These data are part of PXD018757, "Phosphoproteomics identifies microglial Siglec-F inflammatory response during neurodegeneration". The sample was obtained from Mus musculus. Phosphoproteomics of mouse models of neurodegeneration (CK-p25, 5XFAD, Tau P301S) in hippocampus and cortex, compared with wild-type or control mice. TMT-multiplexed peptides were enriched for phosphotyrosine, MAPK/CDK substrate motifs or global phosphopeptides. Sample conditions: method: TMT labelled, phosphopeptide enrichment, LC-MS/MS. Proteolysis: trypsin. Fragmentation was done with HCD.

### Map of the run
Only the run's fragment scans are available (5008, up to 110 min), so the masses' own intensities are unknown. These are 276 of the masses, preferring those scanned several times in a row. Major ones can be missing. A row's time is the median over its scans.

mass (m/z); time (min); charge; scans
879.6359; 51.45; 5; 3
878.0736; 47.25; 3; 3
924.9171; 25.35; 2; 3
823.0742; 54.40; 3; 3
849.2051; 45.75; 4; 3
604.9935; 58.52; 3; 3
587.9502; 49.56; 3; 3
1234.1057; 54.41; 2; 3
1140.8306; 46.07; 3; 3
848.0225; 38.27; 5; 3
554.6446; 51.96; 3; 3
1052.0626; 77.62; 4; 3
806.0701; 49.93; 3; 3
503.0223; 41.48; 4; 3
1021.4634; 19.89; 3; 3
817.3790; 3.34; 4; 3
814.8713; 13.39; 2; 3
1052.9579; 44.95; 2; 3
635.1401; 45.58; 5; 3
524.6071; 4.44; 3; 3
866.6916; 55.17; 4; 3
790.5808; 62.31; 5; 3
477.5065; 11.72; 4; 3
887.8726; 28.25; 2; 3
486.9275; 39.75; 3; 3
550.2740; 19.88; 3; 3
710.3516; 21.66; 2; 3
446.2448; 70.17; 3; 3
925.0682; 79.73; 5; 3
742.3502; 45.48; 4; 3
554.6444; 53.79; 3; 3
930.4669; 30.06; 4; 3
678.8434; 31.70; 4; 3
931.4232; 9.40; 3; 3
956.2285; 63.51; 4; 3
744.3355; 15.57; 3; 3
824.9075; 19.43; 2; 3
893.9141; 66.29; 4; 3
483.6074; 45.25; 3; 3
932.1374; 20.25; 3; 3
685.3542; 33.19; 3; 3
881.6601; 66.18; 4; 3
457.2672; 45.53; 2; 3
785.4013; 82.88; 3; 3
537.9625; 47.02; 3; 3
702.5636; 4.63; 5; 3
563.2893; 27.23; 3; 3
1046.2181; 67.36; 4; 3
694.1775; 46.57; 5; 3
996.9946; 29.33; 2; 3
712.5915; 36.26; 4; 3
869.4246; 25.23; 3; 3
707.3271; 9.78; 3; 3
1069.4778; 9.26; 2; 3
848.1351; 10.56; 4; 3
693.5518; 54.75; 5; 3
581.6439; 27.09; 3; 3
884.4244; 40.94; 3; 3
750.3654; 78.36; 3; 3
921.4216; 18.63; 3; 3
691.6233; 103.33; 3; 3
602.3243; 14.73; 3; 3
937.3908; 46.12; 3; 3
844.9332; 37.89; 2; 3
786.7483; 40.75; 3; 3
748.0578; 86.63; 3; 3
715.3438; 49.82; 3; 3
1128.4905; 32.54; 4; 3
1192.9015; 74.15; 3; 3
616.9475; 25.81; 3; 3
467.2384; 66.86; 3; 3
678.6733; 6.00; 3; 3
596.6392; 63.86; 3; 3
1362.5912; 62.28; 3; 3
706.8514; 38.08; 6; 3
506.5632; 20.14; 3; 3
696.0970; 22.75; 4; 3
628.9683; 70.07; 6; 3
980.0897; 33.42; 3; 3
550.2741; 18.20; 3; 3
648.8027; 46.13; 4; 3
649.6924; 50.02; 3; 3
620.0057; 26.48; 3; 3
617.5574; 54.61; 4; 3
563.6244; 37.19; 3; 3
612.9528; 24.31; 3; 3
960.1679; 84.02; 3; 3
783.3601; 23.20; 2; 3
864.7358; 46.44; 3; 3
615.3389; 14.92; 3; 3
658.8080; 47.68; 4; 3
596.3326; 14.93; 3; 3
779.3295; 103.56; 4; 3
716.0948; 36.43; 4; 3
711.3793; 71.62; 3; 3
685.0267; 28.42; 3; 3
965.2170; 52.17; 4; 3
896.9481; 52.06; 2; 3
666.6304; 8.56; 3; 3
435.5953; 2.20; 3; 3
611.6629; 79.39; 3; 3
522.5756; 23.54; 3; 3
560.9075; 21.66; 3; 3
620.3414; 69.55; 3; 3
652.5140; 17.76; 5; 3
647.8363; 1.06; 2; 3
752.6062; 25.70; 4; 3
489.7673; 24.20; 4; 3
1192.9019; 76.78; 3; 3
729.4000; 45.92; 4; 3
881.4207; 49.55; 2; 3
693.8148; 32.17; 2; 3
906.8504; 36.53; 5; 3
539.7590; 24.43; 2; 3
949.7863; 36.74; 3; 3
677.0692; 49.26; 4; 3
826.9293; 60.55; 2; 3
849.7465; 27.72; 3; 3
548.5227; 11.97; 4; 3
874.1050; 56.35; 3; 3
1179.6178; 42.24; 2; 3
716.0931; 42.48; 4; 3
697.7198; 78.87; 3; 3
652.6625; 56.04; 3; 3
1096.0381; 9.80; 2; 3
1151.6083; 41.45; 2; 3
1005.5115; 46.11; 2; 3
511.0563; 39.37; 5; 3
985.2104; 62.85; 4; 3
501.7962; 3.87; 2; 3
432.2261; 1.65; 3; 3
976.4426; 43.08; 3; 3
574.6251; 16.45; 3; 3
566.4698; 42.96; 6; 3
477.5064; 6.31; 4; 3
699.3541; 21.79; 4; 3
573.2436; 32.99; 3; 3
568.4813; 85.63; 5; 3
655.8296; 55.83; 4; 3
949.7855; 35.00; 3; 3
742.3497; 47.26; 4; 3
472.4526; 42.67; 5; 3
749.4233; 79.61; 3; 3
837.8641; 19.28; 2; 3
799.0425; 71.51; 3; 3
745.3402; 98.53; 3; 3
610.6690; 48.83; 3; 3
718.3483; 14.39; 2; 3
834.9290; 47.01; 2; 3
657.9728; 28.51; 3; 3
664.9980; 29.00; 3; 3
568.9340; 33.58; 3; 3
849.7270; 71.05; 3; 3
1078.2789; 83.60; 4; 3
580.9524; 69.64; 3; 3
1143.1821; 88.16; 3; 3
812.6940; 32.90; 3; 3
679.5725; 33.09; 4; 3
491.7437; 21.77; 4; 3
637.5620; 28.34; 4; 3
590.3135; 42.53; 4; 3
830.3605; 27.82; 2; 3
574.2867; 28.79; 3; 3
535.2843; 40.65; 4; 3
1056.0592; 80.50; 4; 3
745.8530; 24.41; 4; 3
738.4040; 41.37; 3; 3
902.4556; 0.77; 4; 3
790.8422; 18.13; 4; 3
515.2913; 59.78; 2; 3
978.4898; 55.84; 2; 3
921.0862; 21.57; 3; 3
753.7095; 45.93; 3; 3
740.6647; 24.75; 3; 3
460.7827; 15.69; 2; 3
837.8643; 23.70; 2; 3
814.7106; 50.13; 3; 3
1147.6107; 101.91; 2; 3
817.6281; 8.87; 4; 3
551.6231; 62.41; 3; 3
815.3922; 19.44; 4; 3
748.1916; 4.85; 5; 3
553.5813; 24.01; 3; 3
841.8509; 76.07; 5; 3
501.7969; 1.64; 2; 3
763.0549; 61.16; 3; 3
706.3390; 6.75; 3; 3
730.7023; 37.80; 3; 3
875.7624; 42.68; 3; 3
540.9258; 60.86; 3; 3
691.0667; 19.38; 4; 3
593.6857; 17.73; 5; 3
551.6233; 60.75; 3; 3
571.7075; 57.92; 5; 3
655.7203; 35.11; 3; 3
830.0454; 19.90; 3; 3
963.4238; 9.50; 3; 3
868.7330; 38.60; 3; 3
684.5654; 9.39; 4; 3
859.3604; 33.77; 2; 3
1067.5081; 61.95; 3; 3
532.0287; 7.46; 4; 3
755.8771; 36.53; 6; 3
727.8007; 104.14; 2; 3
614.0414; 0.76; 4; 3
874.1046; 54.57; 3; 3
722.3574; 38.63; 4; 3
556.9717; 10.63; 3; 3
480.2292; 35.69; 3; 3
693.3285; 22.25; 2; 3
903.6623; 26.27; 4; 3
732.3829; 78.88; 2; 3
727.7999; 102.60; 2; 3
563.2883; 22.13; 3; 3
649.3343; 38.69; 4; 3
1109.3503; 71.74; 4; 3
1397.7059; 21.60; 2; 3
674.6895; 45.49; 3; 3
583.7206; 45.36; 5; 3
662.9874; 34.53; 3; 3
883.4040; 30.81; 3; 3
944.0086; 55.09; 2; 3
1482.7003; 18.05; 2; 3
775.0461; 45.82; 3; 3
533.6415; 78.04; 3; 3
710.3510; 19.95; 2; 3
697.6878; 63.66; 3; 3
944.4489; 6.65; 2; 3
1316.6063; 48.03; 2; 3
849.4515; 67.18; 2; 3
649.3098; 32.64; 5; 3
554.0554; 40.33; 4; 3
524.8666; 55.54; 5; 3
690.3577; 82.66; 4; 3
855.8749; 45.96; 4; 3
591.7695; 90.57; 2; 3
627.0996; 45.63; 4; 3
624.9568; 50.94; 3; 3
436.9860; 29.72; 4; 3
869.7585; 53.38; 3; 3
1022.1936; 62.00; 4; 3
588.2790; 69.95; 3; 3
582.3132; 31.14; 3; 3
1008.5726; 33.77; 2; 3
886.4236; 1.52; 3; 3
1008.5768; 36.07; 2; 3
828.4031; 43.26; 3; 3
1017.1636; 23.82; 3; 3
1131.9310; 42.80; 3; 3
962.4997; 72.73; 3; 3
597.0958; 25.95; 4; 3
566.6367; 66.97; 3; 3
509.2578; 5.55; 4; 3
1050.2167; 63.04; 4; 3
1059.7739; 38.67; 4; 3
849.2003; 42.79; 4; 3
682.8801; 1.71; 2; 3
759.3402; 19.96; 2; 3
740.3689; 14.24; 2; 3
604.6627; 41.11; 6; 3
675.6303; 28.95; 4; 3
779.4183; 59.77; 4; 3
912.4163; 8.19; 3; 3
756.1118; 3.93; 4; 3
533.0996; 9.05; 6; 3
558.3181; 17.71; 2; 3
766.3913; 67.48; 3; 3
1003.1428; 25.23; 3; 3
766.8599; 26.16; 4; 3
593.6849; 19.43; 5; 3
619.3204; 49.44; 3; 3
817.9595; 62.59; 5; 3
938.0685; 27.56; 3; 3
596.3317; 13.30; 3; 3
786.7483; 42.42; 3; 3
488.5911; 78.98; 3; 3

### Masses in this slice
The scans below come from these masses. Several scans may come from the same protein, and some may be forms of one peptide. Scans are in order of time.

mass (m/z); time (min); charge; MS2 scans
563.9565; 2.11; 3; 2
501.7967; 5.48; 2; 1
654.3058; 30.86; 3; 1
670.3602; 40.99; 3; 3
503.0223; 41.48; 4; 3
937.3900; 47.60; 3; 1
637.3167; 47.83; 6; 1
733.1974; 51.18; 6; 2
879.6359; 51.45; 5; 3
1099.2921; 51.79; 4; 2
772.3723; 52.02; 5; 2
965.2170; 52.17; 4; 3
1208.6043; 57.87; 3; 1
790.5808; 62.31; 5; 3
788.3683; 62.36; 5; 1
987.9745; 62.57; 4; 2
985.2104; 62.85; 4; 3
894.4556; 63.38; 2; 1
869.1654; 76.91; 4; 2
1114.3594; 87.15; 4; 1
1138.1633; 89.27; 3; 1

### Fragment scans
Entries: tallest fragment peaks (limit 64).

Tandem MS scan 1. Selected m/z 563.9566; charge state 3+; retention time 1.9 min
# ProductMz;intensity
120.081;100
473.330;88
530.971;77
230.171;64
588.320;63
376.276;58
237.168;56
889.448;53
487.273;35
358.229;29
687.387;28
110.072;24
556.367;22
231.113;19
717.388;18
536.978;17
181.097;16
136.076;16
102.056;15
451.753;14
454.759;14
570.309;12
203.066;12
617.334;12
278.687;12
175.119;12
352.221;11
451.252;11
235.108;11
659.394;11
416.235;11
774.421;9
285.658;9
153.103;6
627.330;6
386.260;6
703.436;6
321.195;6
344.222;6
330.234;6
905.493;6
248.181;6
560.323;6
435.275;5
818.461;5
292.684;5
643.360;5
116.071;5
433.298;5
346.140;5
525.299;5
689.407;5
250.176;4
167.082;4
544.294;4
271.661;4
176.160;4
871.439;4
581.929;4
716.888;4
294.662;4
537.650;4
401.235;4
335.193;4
Rank 1: (tmt)-QETVSDFT(ph)PK(tmt), very strong
Source protein: Pre-mRNA-processing factor 40 homolog A (Prpf40a, Q9R1C7)
Interpreted peaks: 102.056 = imm(E) | 120.081 = imm(F) | 203.066 = internal SD | 230.171 = tag ion | 237.168 = y2^2+ | 278.687 = y3-H3PO4^2+ | 330.234 = a1 | 352.221 = y4-H3PO4^2+ | 358.229 = b1 | 376.276 = y1 | 473.330 = y2 | 487.273 = b2 | 556.367 = y3-H3PO4 | 560.323 = a3 | 570.309 = b3-H2O | 588.320 = b3 | 659.394 = a4 | 687.387 = b4 | 703.436 = y4-H3PO4 | 774.421 = b5 | 818.461 = y5-H3PO4 | 871.439 = b6-H2O | 889.448 = b6 | 905.493 = y6-H3PO4

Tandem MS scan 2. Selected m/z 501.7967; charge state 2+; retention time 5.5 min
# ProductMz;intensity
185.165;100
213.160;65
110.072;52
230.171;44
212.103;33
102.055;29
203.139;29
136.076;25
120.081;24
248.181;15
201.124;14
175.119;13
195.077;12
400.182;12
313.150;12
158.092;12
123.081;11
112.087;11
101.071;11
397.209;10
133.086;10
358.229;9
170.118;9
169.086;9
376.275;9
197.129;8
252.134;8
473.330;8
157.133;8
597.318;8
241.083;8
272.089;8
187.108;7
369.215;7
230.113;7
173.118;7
Rank 1: none found

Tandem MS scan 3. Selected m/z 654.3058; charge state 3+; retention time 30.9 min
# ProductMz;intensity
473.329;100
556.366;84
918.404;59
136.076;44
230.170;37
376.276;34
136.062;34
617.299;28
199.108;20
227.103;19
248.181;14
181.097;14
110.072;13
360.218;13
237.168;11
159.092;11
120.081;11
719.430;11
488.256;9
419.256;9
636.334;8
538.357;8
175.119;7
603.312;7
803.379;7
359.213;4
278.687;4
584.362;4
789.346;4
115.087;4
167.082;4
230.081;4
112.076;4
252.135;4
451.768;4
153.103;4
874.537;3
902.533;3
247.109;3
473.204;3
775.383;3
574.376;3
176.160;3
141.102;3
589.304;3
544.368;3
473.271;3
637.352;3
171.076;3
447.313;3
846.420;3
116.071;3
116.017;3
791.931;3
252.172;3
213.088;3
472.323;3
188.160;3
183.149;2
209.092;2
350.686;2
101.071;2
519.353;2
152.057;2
Rank 1: (tmt)-EEEWDPEYT(ph)PK(tmt), very strong
Source protein: Thyroid hormone receptor-associated protein 3 (Thrap3, Q569Z6) (or a close relative)
Interpreted peaks: 136.076 = imm(Y) | 159.092 = imm(W) | 199.108 = internal PE-CO | 209.092 = internal PE-H2O | 213.088 = internal DP | 227.103 = internal PE | 230.170 = tag ion | 237.168 = y2^2+ | 278.687 = y3-H3PO4^2+ | 359.213 = b1 | 360.218 = y4-H3PO4^2+ | 376.276 = y1 | 473.271 = y6-H3PO4^2+ | 473.329 = y2 | 488.256 = b2 | 556.366 = y3-H3PO4 | 589.304 = a3 | 617.299 = b3 | 636.334 = y3-H2O | 719.430 = y4-H3PO4 | 775.383 = a4 | 803.379 = b4 | 918.404 = b5

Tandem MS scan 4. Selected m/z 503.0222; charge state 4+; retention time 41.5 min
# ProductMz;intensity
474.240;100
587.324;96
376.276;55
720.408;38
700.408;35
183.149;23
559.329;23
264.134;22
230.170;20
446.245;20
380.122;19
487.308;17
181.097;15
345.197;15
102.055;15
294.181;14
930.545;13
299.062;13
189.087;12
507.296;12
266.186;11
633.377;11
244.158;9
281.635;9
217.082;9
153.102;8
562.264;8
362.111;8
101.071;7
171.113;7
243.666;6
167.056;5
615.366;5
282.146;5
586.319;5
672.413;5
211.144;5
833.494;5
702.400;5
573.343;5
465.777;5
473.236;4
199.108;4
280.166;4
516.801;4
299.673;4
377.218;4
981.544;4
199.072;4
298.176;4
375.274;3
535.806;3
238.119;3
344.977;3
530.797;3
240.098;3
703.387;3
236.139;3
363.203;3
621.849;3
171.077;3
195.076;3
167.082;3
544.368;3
Rank 1: (tmt)-DEILPTT(ph)PISEQK(tmt), strong / (tmt)-DEILPT(ph)TPISEQK(tmt), very weak
Source protein: Small ribosomal subunit protein uS3 (Rps3, P62908)
Interpreted peaks, taking the likeliest candidate: 101.071 = imm(Q) | 102.055 = imm(E) | 171.113 = internal PT-CO | 181.097 = internal PT-H2O | 183.149 = internal LP-CO | 189.087 = internal SE-CO | 199.072 = internal SE-H2O | 199.108 = internal PT | 211.144 = internal LP | 217.082 = internal SE | 230.170 = tag ion | 244.158 = y2-NH3^2+ | 280.166 = internal PIS-H2O | 298.176 = internal PIS | 345.197 = b1 | 362.111 = internal PTT(ph)-H2O | 376.276 = y1 | 380.122 = internal PTT(ph) | 446.245 = a2 | 465.777 = y6^2+ | 474.240 = b2 | 487.308 = y2-NH3 | 507.296 = y7-H3PO4^2+ | 559.329 = a3 | 587.324 = b3 | 615.366 = y3-H2O | 633.377 = y3 | 672.413 = a4 | 700.408 = b4 | 702.400 = y4-H2O | 703.387 = y4-NH3 | 720.408 = y4 | 833.494 = y5 | 930.545 = y6 | 981.544 = b7-H3PO4

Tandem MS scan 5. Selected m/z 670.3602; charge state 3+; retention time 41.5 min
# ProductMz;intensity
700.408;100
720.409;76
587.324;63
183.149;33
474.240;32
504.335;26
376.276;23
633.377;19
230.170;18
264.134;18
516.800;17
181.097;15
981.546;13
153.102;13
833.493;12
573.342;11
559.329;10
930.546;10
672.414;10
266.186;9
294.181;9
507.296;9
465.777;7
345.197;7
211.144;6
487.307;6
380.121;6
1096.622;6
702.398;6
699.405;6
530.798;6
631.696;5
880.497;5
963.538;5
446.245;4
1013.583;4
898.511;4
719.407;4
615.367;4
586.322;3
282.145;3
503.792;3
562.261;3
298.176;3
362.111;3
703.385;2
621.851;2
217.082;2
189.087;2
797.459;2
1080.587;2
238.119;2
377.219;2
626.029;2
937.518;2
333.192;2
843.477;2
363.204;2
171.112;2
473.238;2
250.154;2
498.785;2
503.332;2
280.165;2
The same neutral mass as scan 4, at another charge and at about the same time. The peaks in common include that scan's b3, b4, y1, y3, y4, y5, y6 and y6^2+.
Rank 1: (tmt)-DEILPTT(ph)PISEQK(tmt), very strong
Source protein: Small ribosomal subunit protein uS3 (Rps3, P62908)
Interpreted peaks: 183.149 = internal LP-CO | 189.087 = internal SE-CO | 211.144 = internal LP | 217.082 = internal SE | 230.170 = tag ion | 280.165 = internal PIS-H2O | 298.176 = internal PIS | 345.197 = b1 | 362.111 = internal PTT(ph)-H2O | 376.276 = y1 | 380.121 = internal PTT(ph) | 446.245 = a2 | 465.777 = y6^2+ | 474.240 = b2 | 487.307 = y2-NH3 | 504.335 = y2 | 507.296 = y7-H3PO4^2+ | 559.329 = a3 | 587.324 = b3 | 615.367 = y3-H2O | 633.377 = y3 | 672.414 = a4 | 700.408 = b4 | 702.398 = y4-H2O | 703.385 = y4-NH3 | 720.409 = y4 | 797.459 = b5 | 833.493 = y5 | 880.497 = b6-H2O | 898.511 = b6 | 930.546 = y6 | 981.546 = b7-H3PO4 | 1013.583 = y7-H3PO4

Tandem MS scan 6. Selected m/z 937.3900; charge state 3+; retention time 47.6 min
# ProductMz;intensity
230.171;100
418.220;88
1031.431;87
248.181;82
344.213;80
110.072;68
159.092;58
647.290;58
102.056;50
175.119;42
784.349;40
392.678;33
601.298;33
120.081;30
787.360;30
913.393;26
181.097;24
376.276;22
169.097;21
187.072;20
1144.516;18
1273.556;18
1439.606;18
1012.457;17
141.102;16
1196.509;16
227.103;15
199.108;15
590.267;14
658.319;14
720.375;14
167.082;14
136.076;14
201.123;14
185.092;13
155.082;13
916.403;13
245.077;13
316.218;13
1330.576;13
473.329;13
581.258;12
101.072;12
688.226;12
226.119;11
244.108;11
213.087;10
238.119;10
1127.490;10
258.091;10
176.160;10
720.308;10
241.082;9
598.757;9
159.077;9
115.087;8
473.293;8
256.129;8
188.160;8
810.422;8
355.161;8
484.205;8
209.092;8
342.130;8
Rank 1: (tmt)-NPC(cam)GEEDLEGWS(ph)DVEHGGDGWR, very strong
Source protein: F-box only protein 2 (Fbxo2, Q80UW2)
Interpreted peaks: 102.056 = imm(E) | 110.072 = imm(H) | 159.077 = internal GE-CO | 159.092 = imm(W) | 175.119 = y1 | 187.072 = internal GE | 230.171 = tag ion | 244.108 = internal GW | 245.077 = internal ED | 258.091 = internal PC(cam) | 316.218 = a1 | 344.213 = b1 | 392.678 = y7^2+ | 418.220 = y3 | 590.267 = y5 | 598.757 = y11-H3PO4^2+ | 601.298 = b3 | 647.290 = y6 | 658.319 = b4 | 688.226 = internal PC(cam)GEED | 720.308 = y13-H3PO4^2+ | 784.349 = y7 | 787.360 = b5 | 913.393 = y8 | 916.403 = b6 | 1012.457 = y9 | 1031.431 = b7 | 1127.490 = y10 | 1144.516 = b8 | 1196.509 = y11-H3PO4 | 1273.556 = b9 | 1330.576 = b10 | 1439.606 = y13-H3PO4

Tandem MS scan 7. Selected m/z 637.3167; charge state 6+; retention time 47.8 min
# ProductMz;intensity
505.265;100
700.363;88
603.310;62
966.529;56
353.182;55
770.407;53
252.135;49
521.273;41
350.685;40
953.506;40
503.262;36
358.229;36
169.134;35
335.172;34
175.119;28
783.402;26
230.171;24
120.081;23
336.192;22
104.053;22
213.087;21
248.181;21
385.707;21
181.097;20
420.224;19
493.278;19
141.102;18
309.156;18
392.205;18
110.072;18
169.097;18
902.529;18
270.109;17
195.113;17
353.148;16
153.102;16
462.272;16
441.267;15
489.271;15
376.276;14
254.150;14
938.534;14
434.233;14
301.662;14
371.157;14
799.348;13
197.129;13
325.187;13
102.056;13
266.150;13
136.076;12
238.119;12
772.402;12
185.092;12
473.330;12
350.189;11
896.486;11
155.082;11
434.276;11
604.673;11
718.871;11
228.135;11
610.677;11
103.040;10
Rank 1: (tmt)-GAM(ox)PPAPVPPGTPAPPGPATM(ox)MPDGTLGLT(ph)PPTTER, strong
Source protein: Non-POU domain-containing octamer-binding protein (Nono, Q99K48)
Interpreted peaks: 102.056 = imm(E) | 104.053 = imm(M) | 175.119 = y1 | 230.171 = tag ion | 252.135 = internal PPG | 266.150 = internal PPA | 270.109 = internal PDG | 350.685 = y6^2+ | 353.182 = internal PPGT | 358.229 = b2 | 371.157 = internal PDGT | 392.205 = y7-H3PO4^2+ | 420.224 = internal PAPPG | 441.267 = b3-CH4SO | 462.272 = internal PPAPV | 505.265 = b3 | 521.273 = internal PPGTPA | 603.310 = y5 | 700.363 = y6 | 718.871 = y14-H3PO4^2+ | 770.407 = b6 | 783.402 = y7-H3PO4 | 896.486 = y8-H3PO4 | 902.529 = b8-CH4SO | 938.534 = a8 | 953.506 = y9-H3PO4 | 966.529 = b8

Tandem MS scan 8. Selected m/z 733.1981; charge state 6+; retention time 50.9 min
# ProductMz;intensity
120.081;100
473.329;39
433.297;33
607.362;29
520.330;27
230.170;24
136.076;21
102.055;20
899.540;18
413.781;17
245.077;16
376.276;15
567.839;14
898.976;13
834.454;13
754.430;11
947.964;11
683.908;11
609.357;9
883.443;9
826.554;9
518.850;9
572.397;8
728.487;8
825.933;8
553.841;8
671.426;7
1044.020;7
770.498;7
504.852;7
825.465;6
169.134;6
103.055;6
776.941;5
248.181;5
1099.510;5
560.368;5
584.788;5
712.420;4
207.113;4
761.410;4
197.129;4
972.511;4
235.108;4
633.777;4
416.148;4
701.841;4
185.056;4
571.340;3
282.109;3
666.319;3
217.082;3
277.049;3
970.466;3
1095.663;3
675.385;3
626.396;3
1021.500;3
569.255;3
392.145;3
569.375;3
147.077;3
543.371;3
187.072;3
Rank 1: (tmt)-VK(tmt)AS(ph)PITNDGEDEFVPSDGLDK(tmt)DEY(ph)AFSSGK(tmt), moderate / (tmt)-VK(tmt)AS(ph)PITNDGEDEFVPS(ph)DGLDK(tmt)DEYAFSSGK(tmt), very weak
Source protein: DNA topoisomerase 2-beta (Top2b, Q64511)
Interpreted peaks, taking the likeliest candidate: 102.055 = imm(E) | 120.081 = imm(F) | 136.076 = imm(Y) | 169.134 = internal VP-CO | 187.072 = internal GE | 197.129 = internal VP | 207.113 = internal FS-CO | 217.082 = internal ED-CO | 230.170 = tag ion | 235.108 = internal FS | 245.077 = internal ED | 376.276 = y1 | 392.145 = internal DEF | 413.781 = b4-H3PO4^2+ | 433.297 = y2 | 518.850 = b6-H3PO4^2+ | 520.330 = y3 | 567.839 = b6^2+ | 569.375 = b7-H3PO4^2+ | 607.362 = y4 | 609.357 = b7-H2O^2+ | 626.396 = b8-H3PO4^2+ | 675.385 = b8^2+ | 683.908 = b9-H3PO4^2+ | 712.420 = b10-H3PO4^2+ | 754.430 = y5 | 761.410 = b10^2+ | 776.941 = b11-H3PO4^2+ | 825.465 = y6 | 825.933 = b11^2+ | 826.554 = b4-H3PO4 | 834.454 = b12-H3PO4^2+ | 883.443 = b12^2+ | 898.976 = b13-H3PO4^2+ | 947.964 = b13^2+ | 972.511 = b14-H3PO4^2+ | 1021.500 = b14^2+

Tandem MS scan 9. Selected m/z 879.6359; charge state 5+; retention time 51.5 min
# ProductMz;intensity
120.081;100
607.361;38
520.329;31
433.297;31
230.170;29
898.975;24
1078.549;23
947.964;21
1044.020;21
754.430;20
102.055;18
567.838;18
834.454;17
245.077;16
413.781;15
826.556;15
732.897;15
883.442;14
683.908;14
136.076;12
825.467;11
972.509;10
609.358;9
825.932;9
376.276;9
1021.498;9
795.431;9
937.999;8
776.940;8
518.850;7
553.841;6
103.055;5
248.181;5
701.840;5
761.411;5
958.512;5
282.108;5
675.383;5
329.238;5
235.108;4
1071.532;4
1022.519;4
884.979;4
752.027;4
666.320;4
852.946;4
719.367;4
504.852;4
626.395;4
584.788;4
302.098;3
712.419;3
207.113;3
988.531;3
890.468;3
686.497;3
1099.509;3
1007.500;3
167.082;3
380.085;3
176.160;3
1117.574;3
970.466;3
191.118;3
Rank 1: (tmt)-VK(tmt)AS(ph)PITNDGEDEFVPS(ph)DGLDK(tmt)DEYAFSSGK(tmt), very strong
Source protein: DNA topoisomerase 2-beta (Top2b, Q64511)
Interpreted peaks: 102.055 = imm(E) | 120.081 = imm(F) | 136.076 = imm(Y) | 207.113 = internal YA-CO | 230.170 = tag ion | 235.108 = internal YA | 245.077 = internal ED | 302.098 = internal DGE | 329.238 = b1 | 376.276 = y1 | 380.085 = internal PS(ph)D | 413.781 = b4-H3PO4^2+ | 433.297 = y2 | 518.850 = b6-H3PO4^2+ | 520.329 = y3 | 567.838 = b6^2+ | 607.361 = y4 | 609.358 = b7-H2O^2+ | 626.395 = b8-H3PO4^2+ | 675.383 = b8^2+ | 683.908 = b9-H3PO4^2+ | 686.497 = b2 | 712.419 = b10-H3PO4^2+ | 732.897 = b9^2+ | 752.027 = y16^3+ | 754.430 = y5 | 761.411 = b10^2+ | 776.940 = b11-H3PO4^2+ | 795.431 = y10^2+ | 825.467 = y6 | 825.932 = b11^2+ | 826.556 = b4-H3PO4 | 834.454 = b12-H3PO4^2+ | 852.946 = y11^2+ | 883.442 = b12^2+ | 898.975 = b13-H3PO4^2+ | 937.999 = y13^2+ | 947.964 = b13^2+ | 972.509 = b14-H3PO4^2+ | 988.531 = y7 | 1021.498 = b14^2+ | 1078.549 = y16-H3PO4^2+ | 1117.574 = y8

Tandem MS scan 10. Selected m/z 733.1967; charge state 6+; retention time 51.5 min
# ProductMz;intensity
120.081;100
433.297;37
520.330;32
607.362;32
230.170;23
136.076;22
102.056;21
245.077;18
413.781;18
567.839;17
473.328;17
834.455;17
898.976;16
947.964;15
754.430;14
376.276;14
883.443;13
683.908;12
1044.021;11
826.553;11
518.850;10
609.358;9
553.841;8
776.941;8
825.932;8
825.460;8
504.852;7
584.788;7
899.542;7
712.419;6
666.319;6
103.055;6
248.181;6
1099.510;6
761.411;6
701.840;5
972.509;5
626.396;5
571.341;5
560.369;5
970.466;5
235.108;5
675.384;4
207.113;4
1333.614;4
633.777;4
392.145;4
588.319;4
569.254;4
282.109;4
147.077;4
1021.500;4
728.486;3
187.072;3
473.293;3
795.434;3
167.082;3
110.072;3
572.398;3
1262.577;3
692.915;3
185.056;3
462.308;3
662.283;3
Same neutral mass as scan 9, at another charge and at about the same time. Recurring here: scan 9's b14^2+, y1, y2, y3, y4, y5, y6 and y10^2+.
Rank 1: (tmt)-VK(tmt)AS(ph)PITNDGEDEFVPS(ph)DGLDK(tmt)DEYAFSSGK(tmt), weak / (tmt)-VK(tmt)AS(ph)PITNDGEDEFVPSDGLDK(tmt)DEY(ph)AFSSGK(tmt), weak
Source protein: DNA topoisomerase 2-beta (Top2b, Q64511)
Interpreted peaks, taking the likeliest candidate: 102.056 = imm(E) | 120.081 = imm(F) | 136.076 = imm(Y) | 187.072 = internal GE | 207.113 = internal YA-CO | 230.170 = tag ion | 235.108 = internal YA | 245.077 = internal ED | 376.276 = y1 | 392.145 = internal DEF | 413.781 = b4-H3PO4^2+ | 433.297 = y2 | 462.308 = b5-H3PO4^2+ | 473.293 = internal DK(tmt) | 518.850 = b6-H3PO4^2+ | 520.330 = y3 | 567.839 = b6^2+ | 588.319 = internal DK(tmt)D | 607.362 = y4 | 609.358 = b7-H2O^2+ | 626.396 = b8-H3PO4^2+ | 675.384 = b8^2+ | 683.908 = b9-H3PO4^2+ | 712.419 = b10-H3PO4^2+ | 754.430 = y5 | 761.411 = b10^2+ | 776.941 = b11-H3PO4^2+ | 795.434 = y10^2+ | 825.460 = y6 | 825.932 = b11^2+ | 826.553 = b4-H3PO4 | 834.455 = b12-H3PO4^2+ | 883.443 = b12^2+ | 898.976 = b13-H3PO4^2+ | 947.964 = b13^2+ | 972.509 = b14-H3PO4^2+ | 1021.500 = b14^2+

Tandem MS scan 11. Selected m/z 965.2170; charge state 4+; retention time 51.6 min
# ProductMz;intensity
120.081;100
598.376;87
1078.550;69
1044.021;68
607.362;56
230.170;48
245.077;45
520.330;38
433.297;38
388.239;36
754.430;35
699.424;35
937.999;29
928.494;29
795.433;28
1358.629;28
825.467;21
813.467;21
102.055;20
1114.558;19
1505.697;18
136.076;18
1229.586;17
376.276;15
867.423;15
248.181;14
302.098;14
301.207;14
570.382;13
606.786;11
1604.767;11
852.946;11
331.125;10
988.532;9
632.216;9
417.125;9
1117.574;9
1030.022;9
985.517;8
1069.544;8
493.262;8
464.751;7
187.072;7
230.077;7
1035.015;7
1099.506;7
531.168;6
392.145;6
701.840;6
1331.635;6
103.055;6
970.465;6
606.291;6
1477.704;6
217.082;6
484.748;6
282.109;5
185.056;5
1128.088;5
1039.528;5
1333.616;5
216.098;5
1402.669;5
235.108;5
Against scan 9, this peptide measures about 536.30 Da lighter. Recurring here: scan 9's y4, y5, y6, y7, y8, y10^2+, y11^2+ and y13^2+.
Rank 1: (tmt)-ASPITNDGEDEFVPS(ph)DGLDK(tmt)DEYAFSSGK(tmt), very strong
Source protein: DNA topoisomerase 2-beta (Top2b, Q64511)
Interpreted peaks: 102.055 = imm(E) | 120.081 = imm(F) | 136.076 = imm(Y) | 187.072 = internal GE | 216.098 = internal TN | 217.082 = internal ED-CO | 230.077 = internal ND | 230.170 = tag ion | 235.108 = internal YA | 245.077 = internal ED | 301.207 = b1 | 302.098 = internal DGE | 331.125 = internal TND | 376.276 = y1 | 388.239 = b2 | 392.145 = internal DEF | 417.125 = internal DGED | 433.297 = y2 | 520.330 = y3 | 570.382 = a4 | 598.376 = b4 | 607.362 = y4 | 699.424 = b5 | 754.430 = y5 | 795.433 = y10^2+ | 813.467 = b6 | 825.467 = y6 | 852.946 = y11^2+ | 928.494 = b7 | 937.999 = y13^2+ | 985.517 = b8 | 988.532 = y7 | 1030.022 = y15-H3PO4^2+ | 1078.550 = y16-H3PO4^2+ | 1114.558 = b9 | 1117.574 = y8 | 1128.088 = y17-H3PO4^2+ | 1229.586 = b10 | 1358.629 = b11 | 1477.704 = a12 | 1505.697 = b12 | 1604.767 = b13

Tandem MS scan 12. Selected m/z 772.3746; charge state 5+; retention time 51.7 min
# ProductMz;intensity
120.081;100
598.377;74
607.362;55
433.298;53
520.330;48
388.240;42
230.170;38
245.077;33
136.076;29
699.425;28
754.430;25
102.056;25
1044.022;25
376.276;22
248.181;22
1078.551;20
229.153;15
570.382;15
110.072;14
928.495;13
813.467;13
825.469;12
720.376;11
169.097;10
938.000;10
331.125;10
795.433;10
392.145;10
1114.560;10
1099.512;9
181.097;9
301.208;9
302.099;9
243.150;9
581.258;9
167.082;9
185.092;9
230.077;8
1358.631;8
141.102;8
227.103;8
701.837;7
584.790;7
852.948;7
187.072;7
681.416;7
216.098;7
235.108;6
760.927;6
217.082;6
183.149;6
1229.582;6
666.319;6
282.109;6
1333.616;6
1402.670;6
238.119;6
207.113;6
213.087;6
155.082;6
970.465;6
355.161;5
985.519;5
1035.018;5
The same neutral mass as scan 11, in a different charge state and at about the same time. The peaks in common include that scan's y2, y3, y4, y5, y6, y10^2+, y11^2+ and y13^2+.
Rank 1: (tmt)-ASPITNDGEDEFVPS(ph)DGLDK(tmt)DEYAFSSGK(tmt), very strong
Source protein: DNA topoisomerase 2-beta (Top2b, Q64511)
Interpreted peaks: 102.056 = imm(E) | 120.081 = imm(F) | 136.076 = imm(Y) | 167.082 = internal SP-H2O | 185.092 = internal SP | 187.072 = internal GE | 207.113 = internal YA-CO | 216.098 = internal TN | 217.082 = internal ED-CO | 230.077 = internal ND | 230.170 = tag ion | 235.108 = internal YA | 245.077 = internal ED | 301.208 = b1 | 302.099 = internal DGE | 331.125 = internal TND | 376.276 = y1 | 388.240 = b2 | 392.145 = internal DEF | 433.298 = y2 | 520.330 = y3 | 570.382 = a4 | 598.377 = b4 | 607.362 = y4 | 681.416 = b5-H2O | 699.425 = b5 | 754.430 = y5 | 795.433 = y10^2+ | 813.467 = b6 | 825.469 = y6 | 852.948 = y11^2+ | 928.495 = b7 | 938.000 = y13^2+ | 985.519 = b8 | 1078.551 = y16-H3PO4^2+ | 1114.560 = b9 | 1229.582 = b10 | 1358.631 = b11

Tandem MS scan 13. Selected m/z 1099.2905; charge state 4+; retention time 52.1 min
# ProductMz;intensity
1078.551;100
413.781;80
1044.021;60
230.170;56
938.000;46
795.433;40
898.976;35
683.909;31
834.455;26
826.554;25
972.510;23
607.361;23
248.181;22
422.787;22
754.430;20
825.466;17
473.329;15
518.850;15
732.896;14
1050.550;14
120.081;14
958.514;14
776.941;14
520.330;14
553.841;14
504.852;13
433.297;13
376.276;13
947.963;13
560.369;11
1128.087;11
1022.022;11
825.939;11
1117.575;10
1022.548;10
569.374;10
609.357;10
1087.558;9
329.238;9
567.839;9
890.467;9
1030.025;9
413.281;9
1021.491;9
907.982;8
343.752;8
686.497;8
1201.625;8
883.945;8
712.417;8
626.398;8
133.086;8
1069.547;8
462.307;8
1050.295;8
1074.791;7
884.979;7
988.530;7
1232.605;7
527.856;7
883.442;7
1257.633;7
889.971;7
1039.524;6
The same neutral mass as scan 9, at another charge. Recurring here: scan 9's y3, y4, y5, y6, y7, y8, y10^2+ and y13^2+.
Rank 1: (tmt)-VK(tmt)AS(ph)PITNDGEDEFVPS(ph)DGLDK(tmt)DEYAFSSGK(tmt), very strong
Source protein: DNA topoisomerase 2-beta (Top2b, Q64511)
Interpreted peaks: 120.081 = imm(F) | 230.170 = tag ion | 329.238 = b1 | 343.752 = b2^2+ | 376.276 = y1 | 413.781 = b4-H3PO4^2+ | 433.297 = y2 | 462.307 = b5-H3PO4^2+ | 518.850 = b6-H3PO4^2+ | 520.330 = y3 | 567.839 = b6^2+ | 569.374 = b7-H3PO4^2+ | 607.361 = y4 | 609.357 = b7-H2O^2+ | 626.398 = b8-H3PO4^2+ | 683.909 = b9-H3PO4^2+ | 686.497 = b2 | 712.417 = b10-H3PO4^2+ | 732.896 = b9^2+ | 754.430 = y5 | 776.941 = b11-H3PO4^2+ | 795.433 = y10^2+ | 825.466 = y6 | 826.554 = b4-H3PO4 | 834.455 = b12-H3PO4^2+ | 883.442 = b12^2+ | 883.945 = b12^2+ isotope | 898.976 = b13-H3PO4^2+ | 938.000 = y13^2+ | 947.963 = b13^2+ | 972.510 = b14-H3PO4^2+ | 988.530 = y7 | 1021.491 = b14^2+ | 1030.025 = y15-H3PO4^2+ | 1074.791 = p-H3PO4^4+ | 1078.551 = y16-H3PO4^2+ | 1117.575 = y8 | 1128.087 = y17-H3PO4^2+ | 1201.625 = y18-H3PO4^2+ | 1232.605 = y9

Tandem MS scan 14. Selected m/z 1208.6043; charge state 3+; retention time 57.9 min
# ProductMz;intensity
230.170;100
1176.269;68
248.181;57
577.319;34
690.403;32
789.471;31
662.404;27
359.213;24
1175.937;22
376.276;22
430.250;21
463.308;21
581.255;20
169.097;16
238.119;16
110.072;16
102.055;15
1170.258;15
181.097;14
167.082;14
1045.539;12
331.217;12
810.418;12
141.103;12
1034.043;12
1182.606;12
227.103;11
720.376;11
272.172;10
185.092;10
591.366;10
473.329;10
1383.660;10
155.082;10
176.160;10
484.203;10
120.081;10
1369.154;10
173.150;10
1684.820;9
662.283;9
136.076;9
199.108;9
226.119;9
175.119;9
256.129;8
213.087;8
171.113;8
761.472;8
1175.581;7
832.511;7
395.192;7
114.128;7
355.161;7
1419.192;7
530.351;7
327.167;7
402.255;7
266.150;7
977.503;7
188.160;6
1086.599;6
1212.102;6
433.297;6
Rank 1: (tmt)-EAFLVLS(ph)DEEDLSC(cam)GK(tmt)DESEAVAQSK(tmt), very strong
Source protein: Activating transcription factor 7-interacting protein 1 (Atf7ip, Q7TT18)
Interpreted peaks: 102.055 = imm(E) | 120.081 = imm(F) | 230.170 = tag ion | 331.217 = a1 | 359.213 = b1 | 376.276 = y1 | 402.255 = a2 | 430.250 = b2 | 463.308 = y2 | 577.319 = b3 | 591.366 = y3 | 662.404 = y4 | 690.403 = b4 | 761.472 = y5 | 789.471 = b5 | 832.511 = y6 | 977.503 = y14^2+ | 1034.043 = y15^2+ | 1086.599 = b8-H3PO4 | 1175.937 = p-H3PO4^3+ | 1176.269 = p-H3PO4^3+ isotope | 1369.154 = y21-H3PO4^2+

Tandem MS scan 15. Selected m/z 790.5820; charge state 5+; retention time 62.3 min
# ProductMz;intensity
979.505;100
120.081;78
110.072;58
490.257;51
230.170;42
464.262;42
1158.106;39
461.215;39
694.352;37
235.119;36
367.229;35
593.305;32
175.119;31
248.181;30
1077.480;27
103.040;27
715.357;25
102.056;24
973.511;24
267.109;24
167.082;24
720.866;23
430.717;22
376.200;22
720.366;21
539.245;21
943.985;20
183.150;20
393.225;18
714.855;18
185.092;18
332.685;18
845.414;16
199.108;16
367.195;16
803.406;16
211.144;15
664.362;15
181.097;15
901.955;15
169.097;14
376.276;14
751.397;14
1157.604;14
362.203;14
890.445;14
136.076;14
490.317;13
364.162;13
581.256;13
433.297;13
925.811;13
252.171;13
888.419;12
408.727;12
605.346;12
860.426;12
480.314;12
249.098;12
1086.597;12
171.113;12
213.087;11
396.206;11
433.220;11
Rank 1: (tmt)-HLS(ph)DSLDPPHEPLFAGPDRNPYLLS(ph)PTEAFAR, moderate / (tmt)-HLSDS(ph)LDPPHEPLFAGPDRNPYLLS(ph)PTEAFAR, very weak
Source protein: Disks large-associated protein 4 (Dlgap4, B1AZP2)
Interpreted peaks, taking the likeliest candidate: 102.056 = imm(E) | 110.072 = imm(H) | 120.081 = imm(F) | 136.076 = imm(Y) | 171.113 = internal PT-CO | 175.119 = y1 | 181.097 = internal PT-H2O | 183.150 = internal PL-CO | 185.092 = internal DP-CO | 199.108 = internal PT | 211.144 = internal PL | 213.087 = internal DP | 230.170 = tag ion | 235.119 = internal PH | 249.098 = internal HE-H2O | 267.109 = internal HE | 332.685 = b4-H3PO4^2+ | 364.162 = internal PHE | 367.229 = b1 | 376.200 = y3-NH3 | 393.225 = y3 | 396.206 = y7^2+ | 430.717 = y8-H3PO4^2+ | 461.215 = internal PPHE | 464.262 = y4 | 480.314 = b2 | 490.257 = b7-H3PO4^2+ | 539.245 = b7^2+ | 593.305 = y5 | 664.362 = b4-H3PO4 | 694.352 = y6 | 720.366 = b11-H3PO4^2+ | 720.866 = b11-H3PO4^2+ isotope | 751.397 = b5-H3PO4 | 860.426 = y8-H3PO4 | 973.511 = y9-H3PO4 | 979.505 = b7-H3PO4 | 1077.480 = b7 | 1086.597 = y10-H3PO4 | 1157.604 = y21-H3PO4^2+

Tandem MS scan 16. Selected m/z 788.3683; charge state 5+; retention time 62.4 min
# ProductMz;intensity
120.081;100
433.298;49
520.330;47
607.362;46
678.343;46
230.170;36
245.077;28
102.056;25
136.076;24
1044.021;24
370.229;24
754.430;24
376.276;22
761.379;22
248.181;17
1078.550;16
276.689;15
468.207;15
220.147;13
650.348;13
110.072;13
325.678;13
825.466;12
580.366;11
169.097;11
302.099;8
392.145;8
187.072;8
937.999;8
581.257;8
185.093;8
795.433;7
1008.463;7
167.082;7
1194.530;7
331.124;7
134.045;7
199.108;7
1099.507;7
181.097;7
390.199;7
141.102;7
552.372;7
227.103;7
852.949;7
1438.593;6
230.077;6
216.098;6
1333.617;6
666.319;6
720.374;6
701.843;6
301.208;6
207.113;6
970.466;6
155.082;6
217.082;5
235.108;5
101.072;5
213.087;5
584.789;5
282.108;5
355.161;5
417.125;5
Relative to scan 11, the neutral mass is about 79.97 Da heavier. Recurring here: that scan's y2, y3, y4, y5, y6, y10^2+, y11^2+ and y13^2+. Shifted by that mass: that scan's b2 to 468.207, b4 to 678.343, b7 to 1008.463, b9 to 1194.530, b11 to 1438.593.
Rank 1: (tmt)-AS(ph)PITNDGEDEFVPS(ph)DGLDK(tmt)DEYAFSSGK(tmt), very strong
Source protein: DNA topoisomerase 2-beta (Top2b, Q64511)
Interpreted peaks: 102.056 = imm(E) | 120.081 = imm(F) | 136.076 = imm(Y) | 187.072 = internal GE | 207.113 = internal YA-CO | 216.098 = internal TN | 217.082 = internal ED-CO | 230.077 = internal ND | 230.170 = tag ion | 235.108 = internal YA | 245.077 = internal ED | 301.208 = b1 | 302.099 = internal DGE | 331.124 = internal TND | 370.229 = b2-H3PO4 | 376.276 = y1 | 392.145 = internal DEF | 417.125 = internal DGED | 433.298 = y2 | 468.207 = b2 | 520.330 = y3 | 580.366 = b4-H3PO4 | 607.362 = y4 | 650.348 = a4 | 678.343 = b4 | 754.430 = y5 | 761.379 = b5-H2O | 795.433 = y10^2+ | 825.466 = y6 | 852.949 = y11^2+ | 937.999 = y13^2+ | 1008.463 = b7 | 1078.550 = y16-H3PO4^2+ | 1194.530 = b9 | 1438.593 = b11

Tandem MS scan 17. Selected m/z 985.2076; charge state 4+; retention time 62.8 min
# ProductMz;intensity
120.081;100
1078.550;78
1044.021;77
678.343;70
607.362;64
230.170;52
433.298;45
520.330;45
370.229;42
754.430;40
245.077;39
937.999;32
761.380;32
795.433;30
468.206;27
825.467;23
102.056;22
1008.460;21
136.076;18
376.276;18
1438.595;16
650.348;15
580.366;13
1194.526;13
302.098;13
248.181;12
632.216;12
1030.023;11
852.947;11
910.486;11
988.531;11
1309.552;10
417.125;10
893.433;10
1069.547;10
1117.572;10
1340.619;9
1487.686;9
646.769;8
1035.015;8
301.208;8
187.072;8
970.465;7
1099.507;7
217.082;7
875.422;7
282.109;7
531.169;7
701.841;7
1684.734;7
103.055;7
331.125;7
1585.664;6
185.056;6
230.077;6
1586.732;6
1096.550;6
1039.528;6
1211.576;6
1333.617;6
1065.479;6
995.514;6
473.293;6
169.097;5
Same neutral mass as scan 16, in a different charge state and at about the same time. Shared peaks include that scan's y2, y3, y4, y5, y6, y10^2+, y11^2+ and y13^2+.
Rank 1: (tmt)-AS(ph)PITNDGEDEFVPS(ph)DGLDK(tmt)DEYAFSSGK(tmt), very strong
Source protein: DNA topoisomerase 2-beta (Top2b, Q64511)
Interpreted peaks: 102.056 = imm(E) | 120.081 = imm(F) | 136.076 = imm(Y) | 187.072 = internal GE | 217.082 = internal ED-CO | 230.077 = internal ND | 230.170 = tag ion | 245.077 = internal ED | 301.208 = b1 | 302.098 = internal DGE | 331.125 = internal TND | 370.229 = b2-H3PO4 | 376.276 = y1 | 417.125 = internal DGED | 433.298 = y2 | 468.206 = b2 | 473.293 = internal DK(tmt) | 520.330 = y3 | 580.366 = b4-H3PO4 | 607.362 = y4 | 650.348 = a4 | 678.343 = b4 | 754.430 = y5 | 761.380 = b5-H2O | 795.433 = y10^2+ | 825.467 = y6 | 852.947 = y11^2+ | 875.422 = b6-H2O | 893.433 = b6 | 910.486 = b7-H3PO4 | 937.999 = y13^2+ | 988.531 = y7 | 995.514 = y14^2+ | 1008.460 = b7 | 1030.023 = y15-H3PO4^2+ | 1065.479 = b8 | 1078.550 = y16-H3PO4^2+ | 1096.550 = b9-H3PO4 | 1117.572 = y8 | 1194.526 = b9 | 1211.576 = b10-H3PO4 | 1309.552 = b10 | 1340.619 = b11-H3PO4 | 1438.595 = b11 | 1487.686 = b12-H3PO4 | 1585.664 = b12 | 1684.734 = b13

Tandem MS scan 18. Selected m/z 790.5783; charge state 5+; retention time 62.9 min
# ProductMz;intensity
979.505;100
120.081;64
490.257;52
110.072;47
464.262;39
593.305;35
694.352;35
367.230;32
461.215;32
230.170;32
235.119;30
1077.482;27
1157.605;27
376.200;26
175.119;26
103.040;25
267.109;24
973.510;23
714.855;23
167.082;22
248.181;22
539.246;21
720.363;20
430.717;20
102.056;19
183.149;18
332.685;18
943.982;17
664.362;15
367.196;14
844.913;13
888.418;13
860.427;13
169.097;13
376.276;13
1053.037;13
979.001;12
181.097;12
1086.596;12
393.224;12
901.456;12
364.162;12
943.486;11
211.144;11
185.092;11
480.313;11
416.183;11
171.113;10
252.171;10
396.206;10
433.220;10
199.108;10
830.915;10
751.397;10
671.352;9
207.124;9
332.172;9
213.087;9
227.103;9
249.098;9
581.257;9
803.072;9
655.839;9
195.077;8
Rank 1: (tmt)-HLS(ph)DSLDPPHEPLFAGPDRNPYLLS(ph)PTEAFAR, moderate / (tmt)-HLSDS(ph)LDPPHEPLFAGPDRNPYLLS(ph)PTEAFAR, very weak
Source protein: Disks large-associated protein 4 (Dlgap4, B1AZP2)
Interpreted peaks, taking the likeliest candidate: 102.056 = imm(E) | 110.072 = imm(H) | 120.081 = imm(F) | 171.113 = internal PT-CO | 175.119 = y1 | 181.097 = internal PT-H2O | 183.149 = internal PL-CO | 185.092 = internal DP-CO | 199.108 = internal PT | 207.124 = internal PH-CO | 211.144 = internal PL | 213.087 = internal DP | 227.103 = internal EP | 230.170 = tag ion | 235.119 = internal PH | 249.098 = internal HE-H2O | 267.109 = internal HE | 332.172 = internal PPH | 332.685 = b4-H3PO4^2+ | 364.162 = internal PHE | 367.230 = b1 | 376.200 = y3-NH3 | 393.224 = y3 | 396.206 = y7^2+ | 416.183 = b5-H2O^2+ | 430.717 = y8-H3PO4^2+ | 461.215 = internal PPHE | 464.262 = y4 | 480.313 = b2 | 490.257 = b7-H3PO4^2+ | 539.246 = b7^2+ | 593.305 = y5 | 655.839 = b10-H3PO4^2+ | 664.362 = b4-H3PO4 | 671.352 = internal PPHEPL | 694.352 = y6 | 720.363 = b11-H3PO4^2+ | 751.397 = b5-H3PO4 | 860.427 = y8-H3PO4 | 943.486 = y17-H3PO4^2+ | 943.982 = y17-H3PO4^2+ isotope | 973.510 = y9-H3PO4 | 979.001 = y18-H3PO4^2+ | 979.505 = b7-H3PO4 | 1077.482 = b7 | 1086.596 = y10-H3PO4 | 1157.605 = y21-H3PO4^2+

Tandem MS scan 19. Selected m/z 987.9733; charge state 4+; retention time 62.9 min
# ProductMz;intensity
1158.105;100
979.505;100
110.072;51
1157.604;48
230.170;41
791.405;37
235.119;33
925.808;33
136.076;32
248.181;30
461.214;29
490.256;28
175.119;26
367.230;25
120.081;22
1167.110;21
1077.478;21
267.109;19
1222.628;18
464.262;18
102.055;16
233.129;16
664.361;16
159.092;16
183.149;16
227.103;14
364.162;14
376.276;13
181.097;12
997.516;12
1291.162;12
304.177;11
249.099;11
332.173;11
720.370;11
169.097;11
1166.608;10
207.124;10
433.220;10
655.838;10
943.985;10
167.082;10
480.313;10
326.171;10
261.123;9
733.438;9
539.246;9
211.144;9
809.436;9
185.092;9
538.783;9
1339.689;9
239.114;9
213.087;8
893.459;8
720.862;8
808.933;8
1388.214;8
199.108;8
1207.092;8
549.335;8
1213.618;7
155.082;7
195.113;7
Rank 1: (tmt)-HLS(ph)DSLDPPHEPLFAGPDRNPYLLS(ph)PTEAFAR, moderate / (tmt)-HLSDS(ph)LDPPHEPLFAGPDRNPYLLS(ph)PTEAFAR, very weak
Source protein: Disks large-associated protein 4 (Dlgap4, B1AZP2)
Interpreted peaks, taking the likeliest candidate: 102.055 = imm(E) | 110.072 = imm(H) | 120.081 = imm(F) | 136.076 = imm(Y) | 155.082 = internal GP | 175.119 = y1 | 181.097 = internal PT-H2O | 183.149 = internal PL-CO | 185.092 = internal DP-CO | 195.113 = internal PP | 199.108 = internal PT | 207.124 = internal PH-CO | 211.144 = internal PL | 213.087 = internal DP | 227.103 = internal EP | 230.170 = tag ion | 233.129 = internal PY-CO | 235.119 = internal PH | 239.114 = internal HE-CO | 249.099 = internal HE-H2O | 261.123 = internal PY | 267.109 = internal HE | 326.171 = internal LDP | 332.173 = internal PPH | 364.162 = internal PHE | 367.230 = b1 | 461.214 = internal PPHE | 464.262 = y4 | 480.313 = b2 | 490.256 = b7-H3PO4^2+ | 538.783 = b8-H3PO4^2+ | 539.246 = b7^2+ | 549.335 = b3-H3PO4 | 655.838 = b10-H3PO4^2+ | 664.361 = b4-H3PO4 | 791.405 = y7 | 808.933 = y14-H3PO4^2+ | 809.436 = y14-H3PO4^2+ isotope | 979.505 = b7-H3PO4 | 1077.478 = b7 | 1157.604 = y21-H3PO4^2+ | 1158.105 = y21-H3PO4^2+ isotope

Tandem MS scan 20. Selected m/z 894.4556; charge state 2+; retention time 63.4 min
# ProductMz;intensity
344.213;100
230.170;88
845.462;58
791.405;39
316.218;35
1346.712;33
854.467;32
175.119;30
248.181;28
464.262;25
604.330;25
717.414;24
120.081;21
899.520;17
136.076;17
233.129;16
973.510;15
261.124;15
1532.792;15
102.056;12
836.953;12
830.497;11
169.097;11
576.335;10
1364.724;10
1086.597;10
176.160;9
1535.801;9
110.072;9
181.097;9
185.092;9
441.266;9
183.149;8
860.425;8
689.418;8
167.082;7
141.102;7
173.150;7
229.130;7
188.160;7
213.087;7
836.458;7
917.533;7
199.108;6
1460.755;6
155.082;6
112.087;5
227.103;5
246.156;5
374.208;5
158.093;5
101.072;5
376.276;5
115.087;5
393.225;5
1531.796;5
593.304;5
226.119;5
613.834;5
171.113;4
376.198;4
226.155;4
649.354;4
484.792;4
Rank 1: (tmt)-NPYLLS(ph)PTEAFAR, very strong
Source protein: Disks large-associated protein 4 (Dlgap4, B1AZP2)
Interpreted peaks: 102.056 = imm(E) | 112.087 = imm(R-NH3) | 120.081 = imm(F) | 136.076 = imm(Y) | 158.093 = y1-NH3 | 171.113 = internal PT-CO | 175.119 = y1 | 181.097 = internal PT-H2O | 199.108 = internal PT | 229.130 = y2-NH3 | 230.170 = tag ion | 233.129 = internal PY-CO | 246.156 = y2 | 261.124 = internal PY | 316.218 = a1 | 344.213 = b1 | 374.208 = internal PYL | 376.198 = y3-NH3 | 393.225 = y3 | 441.266 = b2 | 464.262 = y4 | 576.335 = a3 | 593.304 = y5 | 604.330 = b3 | 689.418 = a4 | 717.414 = b4 | 791.405 = y7 | 830.497 = b5 | 845.462 = p-H3PO4^2+ | 860.425 = y8-H3PO4 | 899.520 = b6-H3PO4 | 973.510 = y9-H3PO4 | 1086.597 = y10-H3PO4 | 1346.712 = y12-H3PO4

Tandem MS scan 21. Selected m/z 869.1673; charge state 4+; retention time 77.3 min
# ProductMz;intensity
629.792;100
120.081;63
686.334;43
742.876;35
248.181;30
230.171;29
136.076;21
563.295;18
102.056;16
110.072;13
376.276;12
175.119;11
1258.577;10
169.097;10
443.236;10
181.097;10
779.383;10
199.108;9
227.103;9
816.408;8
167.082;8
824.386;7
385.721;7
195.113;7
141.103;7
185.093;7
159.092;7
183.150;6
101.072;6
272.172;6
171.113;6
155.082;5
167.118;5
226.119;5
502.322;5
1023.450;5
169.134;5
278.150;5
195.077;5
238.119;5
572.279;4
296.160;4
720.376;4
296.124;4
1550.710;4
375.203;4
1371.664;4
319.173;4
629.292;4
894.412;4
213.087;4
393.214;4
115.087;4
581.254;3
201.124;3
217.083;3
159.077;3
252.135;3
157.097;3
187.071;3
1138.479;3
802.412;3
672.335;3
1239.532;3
Rank 1: (tmt)-RTPADDEEDILFPPPTLTDEDFS(ph)PFGSR, strong
Source protein: WASH complex subunit 2 (Washc2, Q6PGL7)
Interpreted peaks: 102.056 = imm(E) | 120.081 = imm(F) | 141.103 = internal PA-CO | 159.077 = internal AD-CO | 167.118 = internal PP-CO | 169.097 = internal PA | 171.113 = internal TP-CO | 175.119 = y1 | 181.097 = internal TP-H2O | 187.071 = internal AD | 195.113 = internal PP | 199.108 = internal TP | 217.083 = internal TD | 230.171 = tag ion | 278.150 = internal PPT-H2O | 296.160 = internal PPT | 319.173 = y3 | 385.721 = b5^2+ | 393.214 = internal PPPT | 443.236 = b6^2+ | 563.295 = y5 | 572.279 = b8^2+ | 629.792 = b9^2+ | 686.334 = b10^2+ | 742.876 = b11^2+ | 779.383 = y7-H3PO4 | 816.408 = b12^2+ | 824.386 = y15-H3PO4^2+ | 894.412 = y8-H3PO4 | 1023.450 = y9-H3PO4 | 1138.479 = y10-H3PO4 | 1239.532 = y11-H3PO4 | 1258.577 = b9 | 1371.664 = b10 | 1550.710 = y14-H3PO4

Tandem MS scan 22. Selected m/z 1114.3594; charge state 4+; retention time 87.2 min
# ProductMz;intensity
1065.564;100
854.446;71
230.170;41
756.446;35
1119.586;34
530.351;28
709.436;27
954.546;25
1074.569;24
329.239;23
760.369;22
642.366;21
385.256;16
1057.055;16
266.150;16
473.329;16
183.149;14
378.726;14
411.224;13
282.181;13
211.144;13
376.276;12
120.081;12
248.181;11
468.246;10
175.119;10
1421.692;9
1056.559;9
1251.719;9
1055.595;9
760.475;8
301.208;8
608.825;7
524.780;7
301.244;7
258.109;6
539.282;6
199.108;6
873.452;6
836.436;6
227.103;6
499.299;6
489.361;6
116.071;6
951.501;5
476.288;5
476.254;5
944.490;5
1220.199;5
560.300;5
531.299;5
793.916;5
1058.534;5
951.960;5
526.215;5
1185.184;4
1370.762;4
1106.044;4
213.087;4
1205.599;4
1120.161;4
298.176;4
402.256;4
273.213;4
Rank 1: (tmt)-VPSEPDPPAPLAEGAFLAETSFLK(tmt)LS(ph)PVTPTPEGPK(tmt), moderate / (tmt)-VPSEPDPPAPLAEGAFLAETS(ph)FLK(tmt)LSPVTPTPEGPK(tmt), very weak / (tmt)-VPSEPDPPAPLAEGAFLAET(ph)SFLK(tmt)LSPVTPTPEGPK(tmt), very weak
Source protein: Zinc finger protein 687 (Znf687, Q9D2D7)
Interpreted peaks, taking the likeliest candidate: 120.081 = imm(F) | 230.170 = tag ion | 258.109 = internal AEG | 266.150 = internal PPA | 282.181 = internal APL | 298.176 = internal PVT | 301.244 = a1 | 329.239 = b1 | 376.276 = y1 | 378.726 = y5^2+ | 411.224 = internal PLAE | 468.246 = internal PLAEG | 473.329 = y2 | 476.288 = internal PPAPL | 526.215 = internal PSEPD | 530.351 = y3 | 539.282 = internal PLAEGA | 642.366 = b4 | 756.446 = y5 | 836.436 = b6-H2O | 854.446 = b6 | 951.501 = b7 | 954.546 = y7 | 1055.595 = y8 | 1119.586 = b9 | 1120.161 = y17-H3PO4^2+ | 1220.199 = y19-H3PO4^2+ | 1251.719 = y10

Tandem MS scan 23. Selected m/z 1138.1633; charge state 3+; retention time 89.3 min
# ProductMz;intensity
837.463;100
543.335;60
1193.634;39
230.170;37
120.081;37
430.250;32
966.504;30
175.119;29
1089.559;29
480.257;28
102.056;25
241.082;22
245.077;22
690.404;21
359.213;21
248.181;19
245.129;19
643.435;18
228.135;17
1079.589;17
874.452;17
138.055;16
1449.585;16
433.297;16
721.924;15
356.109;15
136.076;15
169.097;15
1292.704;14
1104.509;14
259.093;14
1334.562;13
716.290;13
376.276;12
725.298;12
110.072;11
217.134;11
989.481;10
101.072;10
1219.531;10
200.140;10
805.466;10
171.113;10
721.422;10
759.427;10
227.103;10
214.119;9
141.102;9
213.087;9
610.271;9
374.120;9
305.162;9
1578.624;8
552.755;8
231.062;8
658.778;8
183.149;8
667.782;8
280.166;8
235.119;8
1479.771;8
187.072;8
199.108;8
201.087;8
Rank 1: (tmt)-EALFS(ph)DDDDDDEEEDAVNLEPFISAFR, very strong
Source protein: G-protein coupled receptor-associated sorting protein 1 (Gprasp1, Q5U4C1)
Interpreted peaks: 102.056 = imm(E) | 120.081 = imm(F) | 171.113 = internal AV | 175.119 = y1 | 187.072 = internal DA | 199.108 = internal EP-CO | 200.140 = internal NL-CO | 214.119 = internal VN | 217.134 = internal PF-CO | 227.103 = internal EP | 228.135 = internal NL | 230.170 = tag ion | 231.062 = internal DD | 241.082 = internal EE-H2O | 245.077 = internal DE | 245.129 = internal PF | 259.093 = internal EE | 305.162 = y2-NH3 | 356.109 = internal DEE-H2O | 359.213 = b1 | 374.120 = internal DEE | 430.250 = b2 | 480.257 = y4 | 543.335 = b3 | 690.404 = b4 | 759.427 = b5-H3PO4 | 837.463 = y7 | 874.452 = b6-H3PO4 | 966.504 = y8 | 989.481 = b7-H3PO4 | 1079.589 = y9 | 1104.509 = b8-H3PO4 | 1193.634 = y10 | 1219.531 = b9-H3PO4 | 1292.704 = y11 | 1334.562 = b10-H3PO4 | 1449.585 = b11-H3PO4 | 1578.624 = b12-H3PO4

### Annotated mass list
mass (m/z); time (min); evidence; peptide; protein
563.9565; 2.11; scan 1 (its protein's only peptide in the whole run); (tmt)-QETVSDFT(ph)PK(tmt); Prpf40a (rests on one peptide)
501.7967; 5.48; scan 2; unassigned; -
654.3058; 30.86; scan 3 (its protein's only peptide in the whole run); (tmt)-EEEWDPEYT(ph)PK(tmt); Thrap3 (or a close relative) (rests on one peptide)
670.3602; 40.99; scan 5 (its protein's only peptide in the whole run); (tmt)-DEILPTT(ph)PISEQK(tmt); Rps3 (rests on one peptide)
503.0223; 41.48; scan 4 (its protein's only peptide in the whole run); (tmt)-DEILPTT(ph)PISEQK(tmt) (site uncertain); Rps3 (rests on one peptide)
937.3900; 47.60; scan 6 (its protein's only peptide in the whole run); (tmt)-NPC(cam)GEEDLEGWS(ph)DVEHGGDGWR; Fbxo2 (rests on one peptide)
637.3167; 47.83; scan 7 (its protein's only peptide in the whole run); (tmt)-GAM(ox)PPAPVPPGTPAPPGPATM(ox)MPDGTLGLT(ph)PPTTER; Nono (rests on one peptide)
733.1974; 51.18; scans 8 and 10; (tmt)-VK(tmt)AS(ph)PITNDGEDEFVPSDGLDK(tmt)DEY(ph)AFSSGK(tmt) (site uncertain); Top2b
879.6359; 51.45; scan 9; (tmt)-VK(tmt)AS(ph)PITNDGEDEFVPS(ph)DGLDK(tmt)DEYAFSSGK(tmt); Top2b
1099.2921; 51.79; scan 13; (tmt)-VK(tmt)AS(ph)PITNDGEDEFVPS(ph)DGLDK(tmt)DEYAFSSGK(tmt); Top2b
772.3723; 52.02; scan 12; (tmt)-ASPITNDGEDEFVPS(ph)DGLDK(tmt)DEYAFSSGK(tmt); Top2b
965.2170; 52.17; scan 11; (tmt)-ASPITNDGEDEFVPS(ph)DGLDK(tmt)DEYAFSSGK(tmt); Top2b
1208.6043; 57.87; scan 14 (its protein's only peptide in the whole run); (tmt)-EAFLVLS(ph)DEEDLSC(cam)GK(tmt)DESEAVAQSK(tmt); Atf7ip (rests on one peptide)
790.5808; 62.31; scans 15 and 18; (tmt)-HLS(ph)DSLDPPHEPLFAGPDRNPYLLS(ph)PTEAFAR (site uncertain); Dlgap4
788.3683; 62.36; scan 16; (tmt)-AS(ph)PITNDGEDEFVPS(ph)DGLDK(tmt)DEYAFSSGK(tmt); Top2b
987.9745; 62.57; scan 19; (tmt)-HLS(ph)DSLDPPHEPLFAGPDRNPYLLS(ph)PTEAFAR (site uncertain); Dlgap4
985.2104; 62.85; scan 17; (tmt)-AS(ph)PITNDGEDEFVPS(ph)DGLDK(tmt)DEYAFSSGK(tmt); Top2b
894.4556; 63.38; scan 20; (tmt)-NPYLLS(ph)PTEAFAR; Dlgap4
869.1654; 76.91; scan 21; (tmt)-RTPADDEEDILFPPPTLTDEDFS(ph)PFGSR; Washc2
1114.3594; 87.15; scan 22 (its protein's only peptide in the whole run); (tmt)-VPSEPDPPAPLAEGAFLAETSFLK(tmt)LS(ph)PVTPTPEGPK(tmt) (site uncertain); Znf687 (rests on one peptide)
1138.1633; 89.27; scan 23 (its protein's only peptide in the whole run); (tmt)-EALFS(ph)DDDDDDEEEDAVNLEPFISAFR; Gprasp1 (rests on one peptide)

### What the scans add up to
- Scans 8, 9, 10, 11, 12, 13, 16 and 17: 2 peptides of DNA topoisomerase 2-beta (Top2b, Q64511). These scans cover residues 1384-1414 of its 1612 residues.
- Scans 15, 18, 19 and 20: 2 peptides of Disks large-associated protein 4 (Dlgap4, B1AZP2). These scans cover residues 11-42 of its 992 residues.